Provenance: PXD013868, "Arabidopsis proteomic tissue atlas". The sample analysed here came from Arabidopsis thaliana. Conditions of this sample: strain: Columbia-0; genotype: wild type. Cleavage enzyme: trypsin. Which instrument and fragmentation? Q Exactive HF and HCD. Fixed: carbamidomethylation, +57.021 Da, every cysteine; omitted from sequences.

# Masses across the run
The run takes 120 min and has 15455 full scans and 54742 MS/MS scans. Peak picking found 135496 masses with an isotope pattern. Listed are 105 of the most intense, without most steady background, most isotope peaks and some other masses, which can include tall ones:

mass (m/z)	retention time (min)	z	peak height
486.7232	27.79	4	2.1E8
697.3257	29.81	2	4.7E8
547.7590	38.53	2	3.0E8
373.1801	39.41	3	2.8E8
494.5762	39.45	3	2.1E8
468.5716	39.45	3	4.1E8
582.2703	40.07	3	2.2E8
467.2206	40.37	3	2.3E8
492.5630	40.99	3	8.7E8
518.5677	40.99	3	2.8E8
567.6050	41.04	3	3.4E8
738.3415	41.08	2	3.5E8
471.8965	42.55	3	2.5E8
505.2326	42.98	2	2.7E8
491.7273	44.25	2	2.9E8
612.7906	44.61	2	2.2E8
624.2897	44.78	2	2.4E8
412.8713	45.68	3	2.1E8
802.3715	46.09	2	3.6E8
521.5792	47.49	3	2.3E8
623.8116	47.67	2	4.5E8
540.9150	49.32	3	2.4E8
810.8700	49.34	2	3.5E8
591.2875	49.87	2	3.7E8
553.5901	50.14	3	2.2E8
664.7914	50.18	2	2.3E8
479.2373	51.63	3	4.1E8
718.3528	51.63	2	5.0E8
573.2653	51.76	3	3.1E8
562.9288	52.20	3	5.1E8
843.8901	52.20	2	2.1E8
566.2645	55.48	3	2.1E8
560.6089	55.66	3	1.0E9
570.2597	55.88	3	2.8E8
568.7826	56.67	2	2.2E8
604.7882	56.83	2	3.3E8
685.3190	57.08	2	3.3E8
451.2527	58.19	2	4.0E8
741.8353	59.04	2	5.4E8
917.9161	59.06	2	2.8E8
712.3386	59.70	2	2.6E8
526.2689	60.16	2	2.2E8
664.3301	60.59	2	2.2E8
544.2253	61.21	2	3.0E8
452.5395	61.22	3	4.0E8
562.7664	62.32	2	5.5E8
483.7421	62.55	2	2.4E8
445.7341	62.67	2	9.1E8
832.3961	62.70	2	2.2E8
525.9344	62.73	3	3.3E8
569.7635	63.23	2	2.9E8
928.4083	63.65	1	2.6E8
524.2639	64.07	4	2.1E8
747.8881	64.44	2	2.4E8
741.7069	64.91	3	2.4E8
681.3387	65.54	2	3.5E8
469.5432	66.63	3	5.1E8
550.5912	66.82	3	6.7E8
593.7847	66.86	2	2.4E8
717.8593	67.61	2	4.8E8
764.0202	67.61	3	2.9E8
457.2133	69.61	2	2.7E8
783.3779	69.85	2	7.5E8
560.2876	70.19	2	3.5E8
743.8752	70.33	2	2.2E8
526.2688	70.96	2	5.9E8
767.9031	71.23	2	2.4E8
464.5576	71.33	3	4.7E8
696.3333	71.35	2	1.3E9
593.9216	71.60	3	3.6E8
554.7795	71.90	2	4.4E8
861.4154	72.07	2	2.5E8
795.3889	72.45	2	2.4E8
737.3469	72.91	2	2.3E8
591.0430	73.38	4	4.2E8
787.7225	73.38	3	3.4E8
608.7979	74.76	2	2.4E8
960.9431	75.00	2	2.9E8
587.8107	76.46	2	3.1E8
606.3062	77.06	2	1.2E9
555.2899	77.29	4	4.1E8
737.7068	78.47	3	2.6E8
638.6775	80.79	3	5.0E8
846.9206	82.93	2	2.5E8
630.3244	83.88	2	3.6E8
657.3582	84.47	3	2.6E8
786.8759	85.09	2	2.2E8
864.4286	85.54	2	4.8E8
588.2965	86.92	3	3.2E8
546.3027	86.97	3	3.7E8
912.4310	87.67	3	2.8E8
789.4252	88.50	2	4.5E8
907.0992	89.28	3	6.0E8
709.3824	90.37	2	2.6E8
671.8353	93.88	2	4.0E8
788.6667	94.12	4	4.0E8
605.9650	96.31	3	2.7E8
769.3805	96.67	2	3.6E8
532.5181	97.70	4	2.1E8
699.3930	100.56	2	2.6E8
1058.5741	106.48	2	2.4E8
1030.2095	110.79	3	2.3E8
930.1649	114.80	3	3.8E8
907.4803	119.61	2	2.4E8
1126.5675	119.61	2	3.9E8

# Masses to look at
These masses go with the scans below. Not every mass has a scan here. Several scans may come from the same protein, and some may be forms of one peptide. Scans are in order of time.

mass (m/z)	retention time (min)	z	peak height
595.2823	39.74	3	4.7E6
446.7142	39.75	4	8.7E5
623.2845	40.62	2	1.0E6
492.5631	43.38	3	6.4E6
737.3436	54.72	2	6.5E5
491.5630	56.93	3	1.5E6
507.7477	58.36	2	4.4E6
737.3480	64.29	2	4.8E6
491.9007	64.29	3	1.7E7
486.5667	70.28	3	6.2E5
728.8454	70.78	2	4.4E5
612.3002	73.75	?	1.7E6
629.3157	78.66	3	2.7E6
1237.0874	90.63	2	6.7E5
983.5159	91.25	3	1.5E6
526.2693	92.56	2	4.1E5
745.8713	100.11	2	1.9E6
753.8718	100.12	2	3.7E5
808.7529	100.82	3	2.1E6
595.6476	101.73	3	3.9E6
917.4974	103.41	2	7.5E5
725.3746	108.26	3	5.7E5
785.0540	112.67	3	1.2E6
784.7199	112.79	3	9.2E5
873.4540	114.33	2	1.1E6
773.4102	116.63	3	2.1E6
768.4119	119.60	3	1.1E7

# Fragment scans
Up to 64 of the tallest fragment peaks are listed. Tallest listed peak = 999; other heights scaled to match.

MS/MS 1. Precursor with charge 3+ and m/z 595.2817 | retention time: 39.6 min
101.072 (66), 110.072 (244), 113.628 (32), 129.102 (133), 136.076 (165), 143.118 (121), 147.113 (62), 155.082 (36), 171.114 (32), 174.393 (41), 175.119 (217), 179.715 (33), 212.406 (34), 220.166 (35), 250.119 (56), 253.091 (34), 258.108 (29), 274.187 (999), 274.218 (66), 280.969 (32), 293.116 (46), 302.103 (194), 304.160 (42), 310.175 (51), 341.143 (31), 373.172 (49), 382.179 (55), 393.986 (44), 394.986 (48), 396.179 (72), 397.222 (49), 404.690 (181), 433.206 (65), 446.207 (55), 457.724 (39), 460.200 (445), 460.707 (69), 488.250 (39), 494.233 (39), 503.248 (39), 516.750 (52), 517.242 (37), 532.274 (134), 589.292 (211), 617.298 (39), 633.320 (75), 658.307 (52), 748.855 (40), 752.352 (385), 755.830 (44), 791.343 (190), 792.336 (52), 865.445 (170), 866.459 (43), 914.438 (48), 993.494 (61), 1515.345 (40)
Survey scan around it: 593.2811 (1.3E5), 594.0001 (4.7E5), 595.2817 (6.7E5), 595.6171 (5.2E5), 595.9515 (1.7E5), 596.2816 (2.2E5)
Interpreted peaks: y2 274.19, b9++ 460.20, y6 752.35, imm(H) 110.07, y1 175.12, y5 589.29, b8 791.34, y7 865.45, imm(Y) 136.08, b8++ 396.18, imm(Q) 101.07, y8 993.49, b10++ 516.75, YE internal 293.12, b14++ 755.83, y13++ 748.86, y8-H2O++ 488.25, HD internal 253.09
Interpretation: SSLHDGGHQIYEADVR (high)

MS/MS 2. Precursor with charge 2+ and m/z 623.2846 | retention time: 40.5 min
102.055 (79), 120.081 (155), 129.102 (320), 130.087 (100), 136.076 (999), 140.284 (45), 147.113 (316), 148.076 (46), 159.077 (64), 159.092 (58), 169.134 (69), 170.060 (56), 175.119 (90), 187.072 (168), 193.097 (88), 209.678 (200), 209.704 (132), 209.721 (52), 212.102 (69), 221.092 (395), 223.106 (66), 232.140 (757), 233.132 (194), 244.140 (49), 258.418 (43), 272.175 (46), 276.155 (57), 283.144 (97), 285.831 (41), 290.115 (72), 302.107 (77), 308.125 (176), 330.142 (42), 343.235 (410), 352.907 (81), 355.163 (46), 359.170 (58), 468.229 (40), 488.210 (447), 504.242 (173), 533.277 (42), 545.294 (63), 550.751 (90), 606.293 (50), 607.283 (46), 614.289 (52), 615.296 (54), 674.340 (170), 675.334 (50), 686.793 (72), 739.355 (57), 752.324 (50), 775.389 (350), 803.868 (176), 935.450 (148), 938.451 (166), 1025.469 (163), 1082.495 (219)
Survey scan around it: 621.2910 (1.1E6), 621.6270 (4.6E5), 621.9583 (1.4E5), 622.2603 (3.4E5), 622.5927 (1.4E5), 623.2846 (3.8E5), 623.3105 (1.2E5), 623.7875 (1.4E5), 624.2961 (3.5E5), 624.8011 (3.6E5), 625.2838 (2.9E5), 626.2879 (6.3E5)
Interpreted peaks: imm(Y) 136.08, y3 343.24, b2 221.09, y7 775.39, y1-H2O 129.10, y1 147.11, y10 1082.50, b3 308.13, y9-H2O++ 504.24, y6 674.34, y8 938.45, y9 1025.47, y1-NH3 130.09, a2 193.10, imm(E) 102.06, b3-H2O 290.12, y5 545.29, precursor-H2O++ 614.29
Interpretation: YGSYTESDPVK (very high)

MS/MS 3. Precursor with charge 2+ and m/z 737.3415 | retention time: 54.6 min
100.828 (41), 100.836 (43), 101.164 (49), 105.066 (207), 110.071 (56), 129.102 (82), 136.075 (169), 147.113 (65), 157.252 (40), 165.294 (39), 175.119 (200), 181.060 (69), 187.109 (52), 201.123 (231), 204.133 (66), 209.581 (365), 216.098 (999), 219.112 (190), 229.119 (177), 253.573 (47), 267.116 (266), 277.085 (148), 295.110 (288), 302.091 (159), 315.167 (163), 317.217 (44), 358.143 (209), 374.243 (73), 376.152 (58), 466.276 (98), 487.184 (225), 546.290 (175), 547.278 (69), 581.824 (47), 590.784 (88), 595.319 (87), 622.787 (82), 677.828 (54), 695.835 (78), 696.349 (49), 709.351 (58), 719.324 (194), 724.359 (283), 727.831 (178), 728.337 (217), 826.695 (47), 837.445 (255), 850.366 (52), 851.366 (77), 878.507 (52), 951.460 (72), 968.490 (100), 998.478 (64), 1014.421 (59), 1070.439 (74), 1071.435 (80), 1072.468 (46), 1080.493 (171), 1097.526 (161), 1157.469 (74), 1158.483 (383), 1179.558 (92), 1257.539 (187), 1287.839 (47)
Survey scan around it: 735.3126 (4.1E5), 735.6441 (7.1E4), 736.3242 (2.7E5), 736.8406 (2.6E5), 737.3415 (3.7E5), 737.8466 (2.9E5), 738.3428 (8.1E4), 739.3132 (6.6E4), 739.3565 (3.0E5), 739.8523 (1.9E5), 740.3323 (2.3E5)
Interpreted peaks: y5 724.36, y6 837.45, a2 201.12, b4-H2O 487.18, precursor-NH3++ 728.34, b3-H2O 358.14, y1 175.12, precursor-H2O++ 727.83, b2 229.12, y8-NH3 1080.49, imm(Y) 136.08, y8 1097.53, y7 968.49, y3 466.28, y9-CH4SO++ 590.78, y4 595.32, y9++ 622.79, y7-NH3 951.46, b3 376.15
Interpretation: EVM[Oxidation]EMLEEYKR selected as M+1 (very high)

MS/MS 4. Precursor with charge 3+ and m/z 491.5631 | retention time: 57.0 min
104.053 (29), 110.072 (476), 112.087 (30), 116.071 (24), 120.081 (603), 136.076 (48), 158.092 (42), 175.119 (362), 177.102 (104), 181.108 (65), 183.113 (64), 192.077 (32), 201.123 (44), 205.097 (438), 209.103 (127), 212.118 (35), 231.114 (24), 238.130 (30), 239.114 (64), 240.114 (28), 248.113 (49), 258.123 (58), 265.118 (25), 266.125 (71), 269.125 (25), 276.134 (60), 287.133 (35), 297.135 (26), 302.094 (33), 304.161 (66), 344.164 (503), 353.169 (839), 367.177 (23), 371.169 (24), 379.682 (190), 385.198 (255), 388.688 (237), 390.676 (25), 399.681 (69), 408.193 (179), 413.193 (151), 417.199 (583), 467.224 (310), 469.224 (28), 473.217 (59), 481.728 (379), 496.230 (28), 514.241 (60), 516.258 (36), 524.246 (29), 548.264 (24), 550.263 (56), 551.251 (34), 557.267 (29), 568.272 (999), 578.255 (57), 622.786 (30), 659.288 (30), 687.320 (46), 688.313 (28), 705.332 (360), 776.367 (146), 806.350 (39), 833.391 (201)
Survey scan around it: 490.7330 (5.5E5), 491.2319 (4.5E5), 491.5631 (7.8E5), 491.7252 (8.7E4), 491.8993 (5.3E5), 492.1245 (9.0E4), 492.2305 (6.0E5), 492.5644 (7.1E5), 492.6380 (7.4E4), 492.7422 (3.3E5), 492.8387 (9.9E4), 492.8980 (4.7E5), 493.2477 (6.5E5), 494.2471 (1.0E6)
Interpreted peaks: y1 175.12, imm(Y) 136.08, a2 201.12, y1-NH3 158.09, imm(R-NH3) 112.09, y9++ 622.79, y8++ 557.27, imm(M) 104.05, y8-H2O++ 548.26
Interpretation: EVMEM[Oxidation]LEEYKR (high)

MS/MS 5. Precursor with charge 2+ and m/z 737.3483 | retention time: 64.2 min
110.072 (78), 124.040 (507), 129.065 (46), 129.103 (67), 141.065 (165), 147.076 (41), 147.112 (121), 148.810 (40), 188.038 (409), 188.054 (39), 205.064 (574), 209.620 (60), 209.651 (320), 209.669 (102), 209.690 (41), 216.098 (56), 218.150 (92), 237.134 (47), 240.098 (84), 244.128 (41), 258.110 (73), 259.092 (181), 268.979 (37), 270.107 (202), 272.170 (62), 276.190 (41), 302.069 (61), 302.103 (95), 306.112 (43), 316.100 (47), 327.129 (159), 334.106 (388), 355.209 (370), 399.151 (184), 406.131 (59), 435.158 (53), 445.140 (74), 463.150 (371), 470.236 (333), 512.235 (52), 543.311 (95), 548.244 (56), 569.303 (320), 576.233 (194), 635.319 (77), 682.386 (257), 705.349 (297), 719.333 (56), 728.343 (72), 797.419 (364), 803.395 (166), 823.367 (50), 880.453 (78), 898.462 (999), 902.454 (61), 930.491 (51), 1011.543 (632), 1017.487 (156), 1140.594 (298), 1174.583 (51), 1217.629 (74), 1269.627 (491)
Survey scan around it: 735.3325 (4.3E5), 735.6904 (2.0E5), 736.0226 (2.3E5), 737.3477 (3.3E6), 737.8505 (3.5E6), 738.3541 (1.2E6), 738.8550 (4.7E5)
Interpreted peaks: y8 898.46, y9 1011.54, b2 205.06, y11 1269.63, b3 334.11, b4 463.15, y3 355.21, y7 797.42, y4 470.24, y5 569.30, y10 1140.59, precursor-CH4SO++ 705.35, y6 682.39, b3-CH4SO 270.11, b5 576.23, b4-CH4SO 399.15, EE internal 259.09, b2-CH4SO 141.07, y1 147.11, y2 218.15, imm(H) 110.07, y8-H2O 880.45, y11++ 635.32, b4-H2O 445.14, precursor-H2O++ 728.34, y1-H2O 129.10, b5-CH4SO 512.24, a3 306.11
Interpretation: GM[Oxidation]EELTDIVDHAK (very high)

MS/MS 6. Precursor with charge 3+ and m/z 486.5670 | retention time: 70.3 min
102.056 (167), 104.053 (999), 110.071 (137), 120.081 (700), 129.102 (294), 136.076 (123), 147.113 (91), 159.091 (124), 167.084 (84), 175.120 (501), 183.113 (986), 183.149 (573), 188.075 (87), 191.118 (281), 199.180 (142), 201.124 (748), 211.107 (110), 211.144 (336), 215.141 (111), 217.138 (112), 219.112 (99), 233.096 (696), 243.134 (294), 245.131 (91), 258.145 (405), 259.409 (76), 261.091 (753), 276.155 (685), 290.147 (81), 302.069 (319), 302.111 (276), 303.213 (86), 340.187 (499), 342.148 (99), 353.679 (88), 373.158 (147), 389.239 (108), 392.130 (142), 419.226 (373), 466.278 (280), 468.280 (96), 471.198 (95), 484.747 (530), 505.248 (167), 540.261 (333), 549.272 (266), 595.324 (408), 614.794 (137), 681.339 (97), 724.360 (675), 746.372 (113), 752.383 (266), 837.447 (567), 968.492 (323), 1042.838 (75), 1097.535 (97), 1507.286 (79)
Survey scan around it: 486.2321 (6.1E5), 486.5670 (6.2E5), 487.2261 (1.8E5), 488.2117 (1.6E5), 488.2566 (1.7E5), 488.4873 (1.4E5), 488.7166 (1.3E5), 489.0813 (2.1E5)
Interpreted peaks: imm(M) 104.05, ME internal 261.09, a2 201.12, ME-CO internal 233.10, y5 724.36, y6 837.45, y7++ 484.75, y1 175.12, y4 595.32, y6++ 419.23, y8-H2O++ 540.26, y7 968.49, LE internal 243.13, y3 466.28, y8++ 549.27, a1 102.06, MEM internal 392.13, y9++ 614.79, imm(Y) 136.08, ML-CO internal 217.14, LE-CO internal 215.14, b2-H2O 211.11, b3-H2O 342.15, y8 1097.54, b4-H2O 471.20, ML internal 245.13, y5-H2O++ 353.68, y2 303.21
Interpretation: EVMEMLEEYKR selected as M+1 (very high)

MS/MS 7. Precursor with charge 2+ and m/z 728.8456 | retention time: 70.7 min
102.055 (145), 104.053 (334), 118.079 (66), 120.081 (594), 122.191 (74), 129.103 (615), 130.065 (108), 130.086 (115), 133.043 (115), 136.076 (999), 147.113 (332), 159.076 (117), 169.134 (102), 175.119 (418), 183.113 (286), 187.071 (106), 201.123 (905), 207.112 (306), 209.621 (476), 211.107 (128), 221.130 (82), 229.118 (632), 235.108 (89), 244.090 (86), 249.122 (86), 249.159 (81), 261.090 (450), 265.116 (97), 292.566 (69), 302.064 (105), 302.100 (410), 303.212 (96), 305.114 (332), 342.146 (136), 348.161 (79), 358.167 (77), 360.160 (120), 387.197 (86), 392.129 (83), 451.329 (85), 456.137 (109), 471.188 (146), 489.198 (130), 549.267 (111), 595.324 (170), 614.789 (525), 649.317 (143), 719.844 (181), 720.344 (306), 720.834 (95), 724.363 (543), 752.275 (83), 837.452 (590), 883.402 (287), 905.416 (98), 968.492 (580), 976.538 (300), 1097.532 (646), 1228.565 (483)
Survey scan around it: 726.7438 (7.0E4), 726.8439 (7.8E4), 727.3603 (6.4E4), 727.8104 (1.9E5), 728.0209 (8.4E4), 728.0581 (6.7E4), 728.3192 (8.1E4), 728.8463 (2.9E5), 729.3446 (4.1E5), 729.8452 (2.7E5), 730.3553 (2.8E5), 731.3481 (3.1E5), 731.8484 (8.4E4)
Compared with scan 4, the neutral mass is about 15.99 Da lighter. Shared peaks include scan 4's y1. Shifted by that mass, divided by the ion's charge: scan 4's y8++ to 549.27, y9++ to 614.79.
Interpreted peaks: imm(Y) 136.08, a2 201.12, y8 1097.53, b2 229.12, y6 837.45, y7 968.49, y5 724.36, y9++ 614.79, y9 1228.57, ME internal 261.09, y1 175.12, imm(M) 104.05, precursor-NH3++ 720.34, precursor-H2O++ 719.84, y4 595.32, b4-H2O 471.19, a1 102.06, b3-H2O 342.15, b4 489.20, b2-H2O 211.11, b3 360.16, y8++ 549.27, y2 303.21, MEM internal 392.13
Interpretation: EVMEMLEEYKR (very high)

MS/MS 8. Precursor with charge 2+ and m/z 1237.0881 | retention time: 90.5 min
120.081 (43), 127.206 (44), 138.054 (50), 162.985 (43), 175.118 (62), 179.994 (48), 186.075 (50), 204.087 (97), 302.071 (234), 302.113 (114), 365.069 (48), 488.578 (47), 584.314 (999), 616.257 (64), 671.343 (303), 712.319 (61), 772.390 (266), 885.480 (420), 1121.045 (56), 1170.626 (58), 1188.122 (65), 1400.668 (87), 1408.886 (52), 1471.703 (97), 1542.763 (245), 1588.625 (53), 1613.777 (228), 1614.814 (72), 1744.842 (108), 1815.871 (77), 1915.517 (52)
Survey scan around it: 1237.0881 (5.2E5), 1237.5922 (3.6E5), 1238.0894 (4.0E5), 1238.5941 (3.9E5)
Interpreted peaks: y6 584.31, y9 885.48, y7 671.34, y8 772.39, y15 1542.76, y16 1613.78, DW internal 302.11, y17 1744.84, y14 1471.70, y13 1400.67, y18 1815.87, y1 175.12, b7-NH3 712.32, y11 1170.63
Interpretation: IEENTAAMAAADDWVLTSPPAGSR (very high)

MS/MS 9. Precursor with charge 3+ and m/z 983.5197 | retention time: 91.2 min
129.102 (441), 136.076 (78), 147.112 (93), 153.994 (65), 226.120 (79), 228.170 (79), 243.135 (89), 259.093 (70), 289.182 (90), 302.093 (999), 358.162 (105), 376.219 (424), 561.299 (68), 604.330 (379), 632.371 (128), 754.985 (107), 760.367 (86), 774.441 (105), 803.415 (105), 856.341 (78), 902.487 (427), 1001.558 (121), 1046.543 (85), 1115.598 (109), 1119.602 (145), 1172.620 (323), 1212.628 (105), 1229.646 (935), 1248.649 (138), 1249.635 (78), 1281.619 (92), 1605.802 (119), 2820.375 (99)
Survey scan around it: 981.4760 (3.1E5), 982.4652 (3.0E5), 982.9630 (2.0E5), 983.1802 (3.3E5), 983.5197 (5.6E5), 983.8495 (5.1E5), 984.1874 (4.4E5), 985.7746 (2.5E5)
Interpreted peaks: y13 1229.65, y1-H2O 129.10, y9 902.49, y4 376.22, y6 604.33, y12 1172.62, b10 1119.60, b11 1248.65, b5 632.37, y10 1001.56, b14 1605.80, y11 1115.60, y13-NH3 1212.63, LED internal 358.16, y8 774.44, b14++ 803.42, y1 147.11, y3 289.18, IE internal 243.14, b2 228.17, imm(Y) 136.08
Interpretation: VKYQLTSEGIELEDIGGNVQAVEVSAAK selected as M+1 (very high)

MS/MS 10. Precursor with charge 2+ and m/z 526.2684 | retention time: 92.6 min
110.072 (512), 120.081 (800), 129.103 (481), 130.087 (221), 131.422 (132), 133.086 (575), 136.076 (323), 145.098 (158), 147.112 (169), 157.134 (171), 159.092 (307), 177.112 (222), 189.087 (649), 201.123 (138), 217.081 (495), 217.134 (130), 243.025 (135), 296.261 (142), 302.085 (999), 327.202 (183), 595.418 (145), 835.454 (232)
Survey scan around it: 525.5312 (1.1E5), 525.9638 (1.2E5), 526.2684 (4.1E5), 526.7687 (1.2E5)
Interpreted peaks: none
Interpretation: no reliable match

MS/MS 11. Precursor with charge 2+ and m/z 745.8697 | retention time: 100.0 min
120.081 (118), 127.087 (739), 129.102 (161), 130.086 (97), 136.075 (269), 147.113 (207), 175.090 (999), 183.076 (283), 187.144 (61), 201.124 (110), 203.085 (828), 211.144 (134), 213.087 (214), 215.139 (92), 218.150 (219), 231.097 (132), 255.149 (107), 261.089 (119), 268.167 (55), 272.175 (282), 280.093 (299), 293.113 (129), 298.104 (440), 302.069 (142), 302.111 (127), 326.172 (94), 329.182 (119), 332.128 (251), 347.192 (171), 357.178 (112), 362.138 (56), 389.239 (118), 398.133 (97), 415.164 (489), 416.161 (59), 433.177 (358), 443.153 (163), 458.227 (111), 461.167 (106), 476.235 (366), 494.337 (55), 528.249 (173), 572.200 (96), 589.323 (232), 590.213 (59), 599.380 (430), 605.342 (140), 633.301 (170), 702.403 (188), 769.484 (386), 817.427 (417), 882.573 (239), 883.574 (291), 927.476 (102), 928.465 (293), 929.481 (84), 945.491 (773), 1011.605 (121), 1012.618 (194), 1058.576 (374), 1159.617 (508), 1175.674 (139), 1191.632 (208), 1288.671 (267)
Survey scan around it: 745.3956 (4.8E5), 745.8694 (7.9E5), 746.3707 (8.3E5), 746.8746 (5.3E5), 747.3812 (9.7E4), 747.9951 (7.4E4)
Interpreted peaks: a2 175.09, b2 203.09, y8 945.49, y10 1159.62, b4-H2O 415.16, y7 817.43, y9 1058.58, y4 476.24, b4 433.18, y8-NH3 928.47, y11 1288.67, b3 332.13, y5 589.32, y2 218.15, ET-H2O internal 213.09, y1 147.11, y6 702.40, b5-H2O 528.25, y3 347.19, y1-H2O 129.10, ET internal 231.10, ME internal 261.09, y3-H2O 329.18, IQD internal 357.18, y4-H2O 458.23, y2-NH3 201.12, y8-H2O 927.48, y1-NH3 130.09, TI internal 215.14, TI-CO internal 187.14, MET internal 362.14
Interpretation: AMETIQDLIEEAK (high)

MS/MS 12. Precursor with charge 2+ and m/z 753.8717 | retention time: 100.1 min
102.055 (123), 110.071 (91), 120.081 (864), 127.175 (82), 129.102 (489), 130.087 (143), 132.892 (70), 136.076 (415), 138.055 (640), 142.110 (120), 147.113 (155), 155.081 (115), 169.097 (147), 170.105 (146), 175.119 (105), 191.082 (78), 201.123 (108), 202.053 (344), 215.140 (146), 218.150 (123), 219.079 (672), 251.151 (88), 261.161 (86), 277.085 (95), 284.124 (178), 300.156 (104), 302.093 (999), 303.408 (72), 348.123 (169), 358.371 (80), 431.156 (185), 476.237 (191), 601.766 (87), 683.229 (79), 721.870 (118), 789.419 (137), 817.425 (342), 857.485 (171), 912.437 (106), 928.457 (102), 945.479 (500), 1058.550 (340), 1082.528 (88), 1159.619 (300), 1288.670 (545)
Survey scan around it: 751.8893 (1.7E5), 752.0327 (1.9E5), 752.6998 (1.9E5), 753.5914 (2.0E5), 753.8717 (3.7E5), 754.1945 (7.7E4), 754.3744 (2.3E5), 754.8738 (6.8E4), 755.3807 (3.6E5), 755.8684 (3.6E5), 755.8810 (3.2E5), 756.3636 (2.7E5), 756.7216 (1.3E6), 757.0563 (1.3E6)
Compared with scan 11, the neutral mass is about 16.00 Da heavier. Shared peaks include scan 11's y1, y2, y4, y7, y8, y10 and y11. Moved by the same mass: scan 11's b3 to 348.12.
Interpreted peaks: b2 219.08, y11 1288.67, y8 945.48, y1-H2O 129.10, y7 817.43, y10 1159.62, y4 476.24, b4-H2O 431.16, b3-CH4SO 284.12, b3 348.12, y1 147.11, y1-NH3 130.09, y2 218.15, imm(E) 102.06, precursor-CH4SO++ 721.87, b2-CH4SO 155.08, y2-NH3 201.12, y8-NH3 928.46, a2 191.08
Interpretation: AM[Oxidation]ETIQDLIEEAK (very high)

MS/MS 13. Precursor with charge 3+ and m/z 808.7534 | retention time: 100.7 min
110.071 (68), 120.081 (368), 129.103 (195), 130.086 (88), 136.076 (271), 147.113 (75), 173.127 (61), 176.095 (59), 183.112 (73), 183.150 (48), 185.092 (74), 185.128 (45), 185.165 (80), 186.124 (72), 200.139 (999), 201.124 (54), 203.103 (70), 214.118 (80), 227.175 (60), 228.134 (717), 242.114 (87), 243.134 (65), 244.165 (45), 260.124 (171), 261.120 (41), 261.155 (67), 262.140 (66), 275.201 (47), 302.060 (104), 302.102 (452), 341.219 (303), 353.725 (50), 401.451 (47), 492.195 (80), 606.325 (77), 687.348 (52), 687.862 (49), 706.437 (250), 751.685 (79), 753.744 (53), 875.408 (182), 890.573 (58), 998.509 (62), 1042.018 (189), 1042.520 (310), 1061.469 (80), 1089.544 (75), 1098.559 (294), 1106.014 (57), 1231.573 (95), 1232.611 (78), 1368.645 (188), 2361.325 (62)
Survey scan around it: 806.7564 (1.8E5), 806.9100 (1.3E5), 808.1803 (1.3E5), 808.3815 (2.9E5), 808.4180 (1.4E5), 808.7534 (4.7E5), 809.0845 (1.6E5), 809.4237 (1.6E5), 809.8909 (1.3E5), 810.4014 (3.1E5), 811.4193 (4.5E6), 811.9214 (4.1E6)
Interpreted peaks: a2 200.14, b2 228.13, y20++ 13C 1042.52, b3 341.22, y21++ 1098.56, y1-H2O 129.10, y20++ 1042.02, y13 1368.65, y8 875.41, y12 1231.57, y1-NH3 130.09, y10 1061.47, VN internal 214.12, y4 492.20, y21-H2O++ 1089.54, y1 147.11, LS-H2O internal 183.11, VN-CO internal 186.12, imm(H) 110.07, y2 262.14, y19++ 998.51, LS-CO internal 173.13, LL internal 227.18, LS internal 201.12, LA internal 185.13
Interpretation: NLLSTQATLIHGLADGVNIDDDK selected as M+1 (high)

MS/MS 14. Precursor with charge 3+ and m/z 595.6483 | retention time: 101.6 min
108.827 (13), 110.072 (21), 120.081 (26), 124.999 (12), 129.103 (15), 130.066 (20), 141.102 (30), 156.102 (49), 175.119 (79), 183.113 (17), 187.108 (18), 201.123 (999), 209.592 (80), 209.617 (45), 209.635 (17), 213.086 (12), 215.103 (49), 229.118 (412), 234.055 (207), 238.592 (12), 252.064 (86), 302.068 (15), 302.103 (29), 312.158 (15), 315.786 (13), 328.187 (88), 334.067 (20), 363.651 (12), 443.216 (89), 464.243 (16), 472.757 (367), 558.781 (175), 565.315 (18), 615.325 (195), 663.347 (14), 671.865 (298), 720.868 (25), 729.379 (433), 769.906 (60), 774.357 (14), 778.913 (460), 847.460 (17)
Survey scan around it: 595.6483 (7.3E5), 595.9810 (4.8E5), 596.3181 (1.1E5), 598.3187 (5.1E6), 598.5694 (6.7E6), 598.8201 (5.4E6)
Interpreted peaks: a2 201.12, y13++ 778.91, y12++ 729.38, b2 229.12, y7++ 472.76, y11++ 671.87, y10++ 615.33, y9++ 558.78, b4 443.22, b3 328.19, y1 175.12, y13-H2O++ 769.91, VD internal 215.10, imm(F) 120.08, y12-NH3++ 720.87, imm(H) 110.07, y4 565.32, VD-CO internal 187.11, y7-NH3++ 464.24, y11-NH3++ 663.35
Interpretation: DIVDLIGDHLESFRR (very high)

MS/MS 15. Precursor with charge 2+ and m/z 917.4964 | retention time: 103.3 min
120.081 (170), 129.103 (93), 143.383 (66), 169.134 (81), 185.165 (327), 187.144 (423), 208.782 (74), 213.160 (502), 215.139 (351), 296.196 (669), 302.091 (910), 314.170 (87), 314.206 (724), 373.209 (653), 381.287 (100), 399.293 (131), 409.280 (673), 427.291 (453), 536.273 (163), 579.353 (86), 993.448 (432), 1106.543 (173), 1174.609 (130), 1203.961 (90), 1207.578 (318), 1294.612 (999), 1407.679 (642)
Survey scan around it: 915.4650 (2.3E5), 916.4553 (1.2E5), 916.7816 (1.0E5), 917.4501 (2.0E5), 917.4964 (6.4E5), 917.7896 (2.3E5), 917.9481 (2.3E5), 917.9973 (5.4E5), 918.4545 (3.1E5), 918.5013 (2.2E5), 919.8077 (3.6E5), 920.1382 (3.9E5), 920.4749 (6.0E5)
Interpreted peaks: y11 1294.61, b3 314.21, b4-H2O 409.28, b3-H2O 296.20, y3 373.21, y12 1407.68, b2 213.16, b4 427.29, y8 993.45, TI-CO internal 187.14, TI internal 215.14, a2 185.17, y10 1207.58, y9 1106.54, y4 536.27, a4 399.29, y1-H2O 129.10
Interpretation: LVTIISTIDDLNYPEK (very high)

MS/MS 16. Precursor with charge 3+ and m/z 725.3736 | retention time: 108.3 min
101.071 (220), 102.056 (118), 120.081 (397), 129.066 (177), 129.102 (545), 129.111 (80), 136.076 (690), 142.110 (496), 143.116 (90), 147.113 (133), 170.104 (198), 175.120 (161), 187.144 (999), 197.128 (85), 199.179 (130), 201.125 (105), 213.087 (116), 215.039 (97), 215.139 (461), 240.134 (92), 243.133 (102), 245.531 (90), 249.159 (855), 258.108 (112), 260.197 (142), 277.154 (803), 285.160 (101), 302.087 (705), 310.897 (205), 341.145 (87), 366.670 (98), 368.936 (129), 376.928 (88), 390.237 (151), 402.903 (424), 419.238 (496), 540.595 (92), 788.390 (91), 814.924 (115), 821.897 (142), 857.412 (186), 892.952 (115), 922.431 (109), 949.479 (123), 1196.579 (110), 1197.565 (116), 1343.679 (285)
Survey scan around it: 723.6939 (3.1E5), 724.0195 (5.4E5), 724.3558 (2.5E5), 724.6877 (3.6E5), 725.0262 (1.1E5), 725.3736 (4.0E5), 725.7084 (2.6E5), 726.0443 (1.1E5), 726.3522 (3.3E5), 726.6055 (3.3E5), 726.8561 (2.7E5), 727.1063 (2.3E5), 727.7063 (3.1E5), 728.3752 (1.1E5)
Interpreted peaks: a2 249.16, b2 277.15, imm(Y) 136.08, y3 419.24, imm(F) 120.08, y11 1343.68, imm(Q) 101.07, y15++ 857.41, y1 175.12, b3 390.24, y14++ 821.90, y17++ 949.48, imm(E) 102.06, y16++ 892.95, AGE internal 258.11, y10 1196.58, imm(R) 129.11
Interpretation: IYLAAGELFGGEQFMKPFR (high)

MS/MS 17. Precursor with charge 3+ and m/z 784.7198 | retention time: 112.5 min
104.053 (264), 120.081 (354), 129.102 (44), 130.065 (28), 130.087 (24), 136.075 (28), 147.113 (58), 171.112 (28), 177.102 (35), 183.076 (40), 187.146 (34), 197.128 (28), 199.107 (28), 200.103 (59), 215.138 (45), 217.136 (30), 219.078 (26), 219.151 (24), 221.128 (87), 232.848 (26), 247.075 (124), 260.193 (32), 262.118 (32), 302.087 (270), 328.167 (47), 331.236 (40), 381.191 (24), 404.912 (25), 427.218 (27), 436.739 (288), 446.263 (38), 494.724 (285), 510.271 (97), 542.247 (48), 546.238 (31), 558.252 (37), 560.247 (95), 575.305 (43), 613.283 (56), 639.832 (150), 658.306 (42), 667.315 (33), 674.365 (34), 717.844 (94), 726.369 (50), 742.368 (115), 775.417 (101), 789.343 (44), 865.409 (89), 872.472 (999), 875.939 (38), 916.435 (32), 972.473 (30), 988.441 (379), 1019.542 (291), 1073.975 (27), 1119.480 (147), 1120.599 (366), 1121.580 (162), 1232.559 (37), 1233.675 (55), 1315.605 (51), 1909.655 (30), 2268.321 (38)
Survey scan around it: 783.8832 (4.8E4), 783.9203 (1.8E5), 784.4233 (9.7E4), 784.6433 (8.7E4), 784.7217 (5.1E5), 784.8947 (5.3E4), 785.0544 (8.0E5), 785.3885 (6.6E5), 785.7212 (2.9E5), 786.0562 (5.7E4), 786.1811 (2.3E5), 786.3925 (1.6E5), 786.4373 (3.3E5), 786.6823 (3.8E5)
Interpreted peaks: y8 872.47, b9 988.44, y10 1120.60, imm(F) 120.08, y9 1019.54, y8++ 436.74, b9++ 494.72, imm(M) 104.05, b10 1119.48, MD internal 247.08, b7 742.37, y7 775.42, y9++ 510.27, b10++ 560.25, b2 200.10, y1 147.11, PTVEDA internal 613.28, y11 1233.68, b12-H2O 1315.61, PTVED internal 542.25, LT internal 215.14, y1-H2O 129.10, y5 575.31, b12-H2O++ 658.31, y3 331.24, b2-NH3 183.08, y4 446.26, b5 558.25, b11 1232.56, y6 674.37, b12++ 667.32, y2 260.19, PT internal 199.11, LT-H2O internal 197.13, PT-CO internal 171.11, PTVE internal 427.22, MD-CO internal 219.08, y1-NH3 130.09
Interpretation: AQDKDALMDMLTFPTVEDAIK (very high)

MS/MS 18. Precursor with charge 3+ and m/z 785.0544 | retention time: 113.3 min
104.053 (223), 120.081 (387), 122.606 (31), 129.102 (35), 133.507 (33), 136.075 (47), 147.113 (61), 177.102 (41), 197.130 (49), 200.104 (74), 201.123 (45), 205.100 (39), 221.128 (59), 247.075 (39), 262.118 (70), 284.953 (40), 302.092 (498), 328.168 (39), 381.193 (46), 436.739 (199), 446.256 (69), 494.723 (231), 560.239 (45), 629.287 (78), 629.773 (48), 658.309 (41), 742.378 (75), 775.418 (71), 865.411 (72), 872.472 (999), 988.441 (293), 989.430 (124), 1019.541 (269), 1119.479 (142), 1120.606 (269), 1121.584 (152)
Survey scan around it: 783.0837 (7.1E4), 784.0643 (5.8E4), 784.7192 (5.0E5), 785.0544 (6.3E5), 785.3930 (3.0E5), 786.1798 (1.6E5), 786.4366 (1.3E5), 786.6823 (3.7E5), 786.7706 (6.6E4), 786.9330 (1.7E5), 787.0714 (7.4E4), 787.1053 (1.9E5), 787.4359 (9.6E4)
Interpreted peaks: y8 872.47, imm(F) 120.08, b9 988.44, y9 1019.54, b9++ 494.72, imm(M) 104.05, y8++ 436.74, b10 1119.48, b6 629.29, b7 742.38, b2 200.10, y7 775.42, y4 446.26, y1 147.11, b10++ 560.24, TV internal 201.12, b12-H2O++ 658.31, MD internal 247.08, y1-H2O 129.10
Interpretation: AQDKDALMDMLTFPTVEDAIK selected as M+1 (very high)

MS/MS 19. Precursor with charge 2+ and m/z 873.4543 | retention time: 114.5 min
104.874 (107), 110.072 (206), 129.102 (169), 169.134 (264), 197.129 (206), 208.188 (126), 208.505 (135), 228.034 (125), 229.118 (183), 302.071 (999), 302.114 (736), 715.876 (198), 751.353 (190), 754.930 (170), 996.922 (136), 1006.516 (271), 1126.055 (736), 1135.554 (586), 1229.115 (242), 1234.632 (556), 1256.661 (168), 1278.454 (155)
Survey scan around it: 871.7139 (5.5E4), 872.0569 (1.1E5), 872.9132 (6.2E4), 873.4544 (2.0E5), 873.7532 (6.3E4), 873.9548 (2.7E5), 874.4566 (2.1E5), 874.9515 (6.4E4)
Interpreted peaks: y10 1135.55, y11 1234.63, y9 1006.52, y13++ 715.88, y6 751.35, b2 229.12, y1-H2O 129.10
Interpretation: IDSPVVEAAINDFIDK (high)

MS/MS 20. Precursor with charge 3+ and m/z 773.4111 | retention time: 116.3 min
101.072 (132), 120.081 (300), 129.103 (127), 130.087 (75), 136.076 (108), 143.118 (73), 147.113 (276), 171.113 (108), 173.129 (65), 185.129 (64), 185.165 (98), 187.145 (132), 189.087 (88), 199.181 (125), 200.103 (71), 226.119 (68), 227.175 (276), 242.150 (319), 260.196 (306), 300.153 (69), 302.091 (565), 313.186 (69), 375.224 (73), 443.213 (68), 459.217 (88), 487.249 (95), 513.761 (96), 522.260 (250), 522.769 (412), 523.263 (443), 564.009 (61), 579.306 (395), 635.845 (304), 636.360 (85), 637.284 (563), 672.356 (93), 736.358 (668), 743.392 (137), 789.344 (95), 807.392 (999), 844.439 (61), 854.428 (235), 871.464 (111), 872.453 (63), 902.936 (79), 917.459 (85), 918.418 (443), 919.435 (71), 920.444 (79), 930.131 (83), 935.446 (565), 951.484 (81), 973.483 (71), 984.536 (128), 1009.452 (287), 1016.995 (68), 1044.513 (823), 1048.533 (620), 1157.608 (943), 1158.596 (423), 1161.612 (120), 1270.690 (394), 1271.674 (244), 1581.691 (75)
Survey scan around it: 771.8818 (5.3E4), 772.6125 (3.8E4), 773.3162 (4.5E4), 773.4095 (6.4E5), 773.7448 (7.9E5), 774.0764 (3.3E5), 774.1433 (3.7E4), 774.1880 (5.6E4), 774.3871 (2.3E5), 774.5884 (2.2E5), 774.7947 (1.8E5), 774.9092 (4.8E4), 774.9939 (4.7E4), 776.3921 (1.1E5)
Interpreted peaks: y7 807.39, b11 1157.61, b10 1044.51, y6 736.36, y9 1048.53, y8 935.45, y5 637.28, y8-NH3 918.42, b10++ 522.77, b11++ 579.31, b12 1270.69, LQ internal 242.15, y2 260.20, b12++ 635.85, LL internal 227.18, y1 147.11, y4 522.26, y7-CH4SO 743.39, imm(Q) 101.07, y9-CH4SO 984.54, y1-H2O 129.10, LL-CO internal 199.18, y10 1161.61, GL internal 171.11, b10-H2O++ 513.76, b9++ 487.25, y6-CH4SO 672.36, b2 189.09, y8-H2O++ 459.22, y1-NH3 130.09, GL-CO internal 143.12, y3 375.22, QA internal 200.10, b9 973.48, LQA internal 313.19, LEEA internal 443.21, AL internal 185.13, b8 844.44
Interpretation: STGLDKLEEALLLQAVDM[Oxidation]DLK (very high)

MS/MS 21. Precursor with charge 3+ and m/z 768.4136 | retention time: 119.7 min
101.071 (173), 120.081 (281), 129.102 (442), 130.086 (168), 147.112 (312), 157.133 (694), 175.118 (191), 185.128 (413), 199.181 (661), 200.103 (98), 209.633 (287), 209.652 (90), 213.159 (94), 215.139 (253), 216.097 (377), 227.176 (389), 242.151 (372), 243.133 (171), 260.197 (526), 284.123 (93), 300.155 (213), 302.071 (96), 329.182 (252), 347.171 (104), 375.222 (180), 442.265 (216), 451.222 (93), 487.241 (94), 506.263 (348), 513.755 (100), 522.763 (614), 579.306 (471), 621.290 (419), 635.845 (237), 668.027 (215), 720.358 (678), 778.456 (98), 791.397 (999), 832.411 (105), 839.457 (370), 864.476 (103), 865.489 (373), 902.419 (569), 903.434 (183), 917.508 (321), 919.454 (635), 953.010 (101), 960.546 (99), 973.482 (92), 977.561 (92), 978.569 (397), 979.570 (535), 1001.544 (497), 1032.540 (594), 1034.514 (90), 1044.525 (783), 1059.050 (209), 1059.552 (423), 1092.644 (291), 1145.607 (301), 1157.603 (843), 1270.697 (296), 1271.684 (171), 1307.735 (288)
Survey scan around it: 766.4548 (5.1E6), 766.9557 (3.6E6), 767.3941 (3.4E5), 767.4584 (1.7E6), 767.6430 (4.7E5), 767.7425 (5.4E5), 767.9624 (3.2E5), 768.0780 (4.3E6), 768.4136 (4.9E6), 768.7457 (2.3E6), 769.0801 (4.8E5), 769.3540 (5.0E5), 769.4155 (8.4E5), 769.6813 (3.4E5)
Interpreted peaks: y7 791.40, b11 1157.60, b10 1044.53, AL-CO internal 157.13, y6 720.36, LL-CO internal 199.18, y8 919.45, b10++ 522.76, y9 1032.54, y8-NH3 902.42, y2 260.20, b11++ 579.31, y1-H2O 129.10, y5 621.29, AL internal 185.13, LL internal 227.18, LQ internal 242.15, y4 506.26, y1 147.11, b12 1270.70, LE-CO internal 215.14, b12++ 635.85, y3 375.22, imm(Q) 101.07, LE internal 243.13, y1-NH3 130.09, b10-H2O++ 513.76, QA internal 200.10, b9++ 487.24, y8-H2O++ 451.22, b9 973.48
Interpretation: STGLDKLEEALLLQAVDMDLK selected as M+1 (very high)

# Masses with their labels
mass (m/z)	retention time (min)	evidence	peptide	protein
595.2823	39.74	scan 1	SSLHDGGHQIYEADVR	hypothetical protein (A0A7G2E6M3)
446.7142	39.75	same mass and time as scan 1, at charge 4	SSLHDGGHQIYEADVR	hypothetical protein (A0A7G2E6M3)
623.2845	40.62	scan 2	YGSYTESDPVK	SRP-54C (or a close relative)
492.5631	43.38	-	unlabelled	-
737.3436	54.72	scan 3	EVM[Oxidation]EMLEEYKR selected as M+1	SRP-54C (or a close relative)
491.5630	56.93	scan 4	EVMEM[Oxidation]LEEYKR	SRP-54C (or a close relative)
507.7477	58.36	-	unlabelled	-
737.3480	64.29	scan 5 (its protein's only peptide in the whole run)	GM[Oxidation]EELTDIVDHAK	At3g12260 (rests on one peptide)
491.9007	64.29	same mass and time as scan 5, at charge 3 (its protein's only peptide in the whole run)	GM[Oxidation]EELTDIVDHAK	At3g12260 (rests on one peptide)
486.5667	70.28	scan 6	EVMEMLEEYKR selected as M+1	SRP-54C (or a close relative)
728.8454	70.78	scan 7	EVMEMLEEYKR	SRP-54C (or a close relative)
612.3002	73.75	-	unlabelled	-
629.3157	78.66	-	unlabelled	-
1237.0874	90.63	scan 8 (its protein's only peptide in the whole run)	IEENTAAMAAADDWVLTSPPAGSR	EXO84B (rests on one peptide)
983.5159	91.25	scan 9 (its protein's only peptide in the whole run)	VKYQLTSEGIELEDIGGNVQAVEVSAAK selected as M+1	Translation initiation factor IF-2, mitochondrial (Q67ZW2) (rests on one peptide)
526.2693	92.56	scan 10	unlabelled	-
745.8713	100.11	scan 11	AMETIQDLIEEAK	hypothetical protein (A0A7G2E6M3)
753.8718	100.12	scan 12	AM[Oxidation]ETIQDLIEEAK	hypothetical protein (A0A7G2E6M3)
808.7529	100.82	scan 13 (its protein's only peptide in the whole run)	NLLSTQATLIHGLADGVNIDDDK selected as M+1	EXO84B (rests on one peptide)
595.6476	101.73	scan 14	DIVDLIGDHLESFRR	hypothetical protein (A0A7G2E6M3)
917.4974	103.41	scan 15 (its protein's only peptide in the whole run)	LVTIISTIDDLNYPEK	MCA23.5 (rests on one peptide)
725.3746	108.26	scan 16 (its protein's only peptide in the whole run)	IYLAAGELFGGEQFMKPFR	OFUT1 (rests on one peptide)
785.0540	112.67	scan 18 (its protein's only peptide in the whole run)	AQDKDALMDMLTFPTVEDAIK selected as M+1	CM1 (rests on one peptide)
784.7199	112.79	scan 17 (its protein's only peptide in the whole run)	AQDKDALMDMLTFPTVEDAIK	CM1 (rests on one peptide)
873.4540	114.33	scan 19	IDSPVVEAAINDFIDK	hypothetical protein (A0A7G2E6M3)
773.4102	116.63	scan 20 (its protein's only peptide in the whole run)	STGLDKLEEALLLQAVDM[Oxidation]DLK	Translation initiation factor IF-2, mitochondrial (Q67ZW2) (rests on one peptide)
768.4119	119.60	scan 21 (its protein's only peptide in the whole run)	STGLDKLEEALLLQAVDMDLK selected as M+1	Translation initiation factor IF-2, mitochondrial (Q67ZW2) (rests on one peptide)

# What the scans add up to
- Scans 1, 11, 12, 14 and 19: 4 peptides of hypothetical protein (AT9943_LOCUS6838, A0A7G2E6M3). These scans cover residues 3-15, 103-118, 169-183 and 422-437 of its 994 residues.
- Scans 2, 3, 4, 6 and 7: 2 peptides of Signal recognition particle subunit SRP54 3 (SRP-54C, P49967). These scans cover residues 160-170 and 414-424 of its 495 residues. Each could also come from a close relative.
- Scans 8 and 13: 2 peptides of Exocyst complex component EXO84B (EXO84B, Q9LTB0). These scans cover residues 97-119 and 375-398 of its 752 residues.
- Scans 9, 20 and 21: 2 peptides of Translation initiation factor IF-2, mitochondrial (At4g11160, Q67ZW2). These scans cover residues 340-388 of its 743 residues.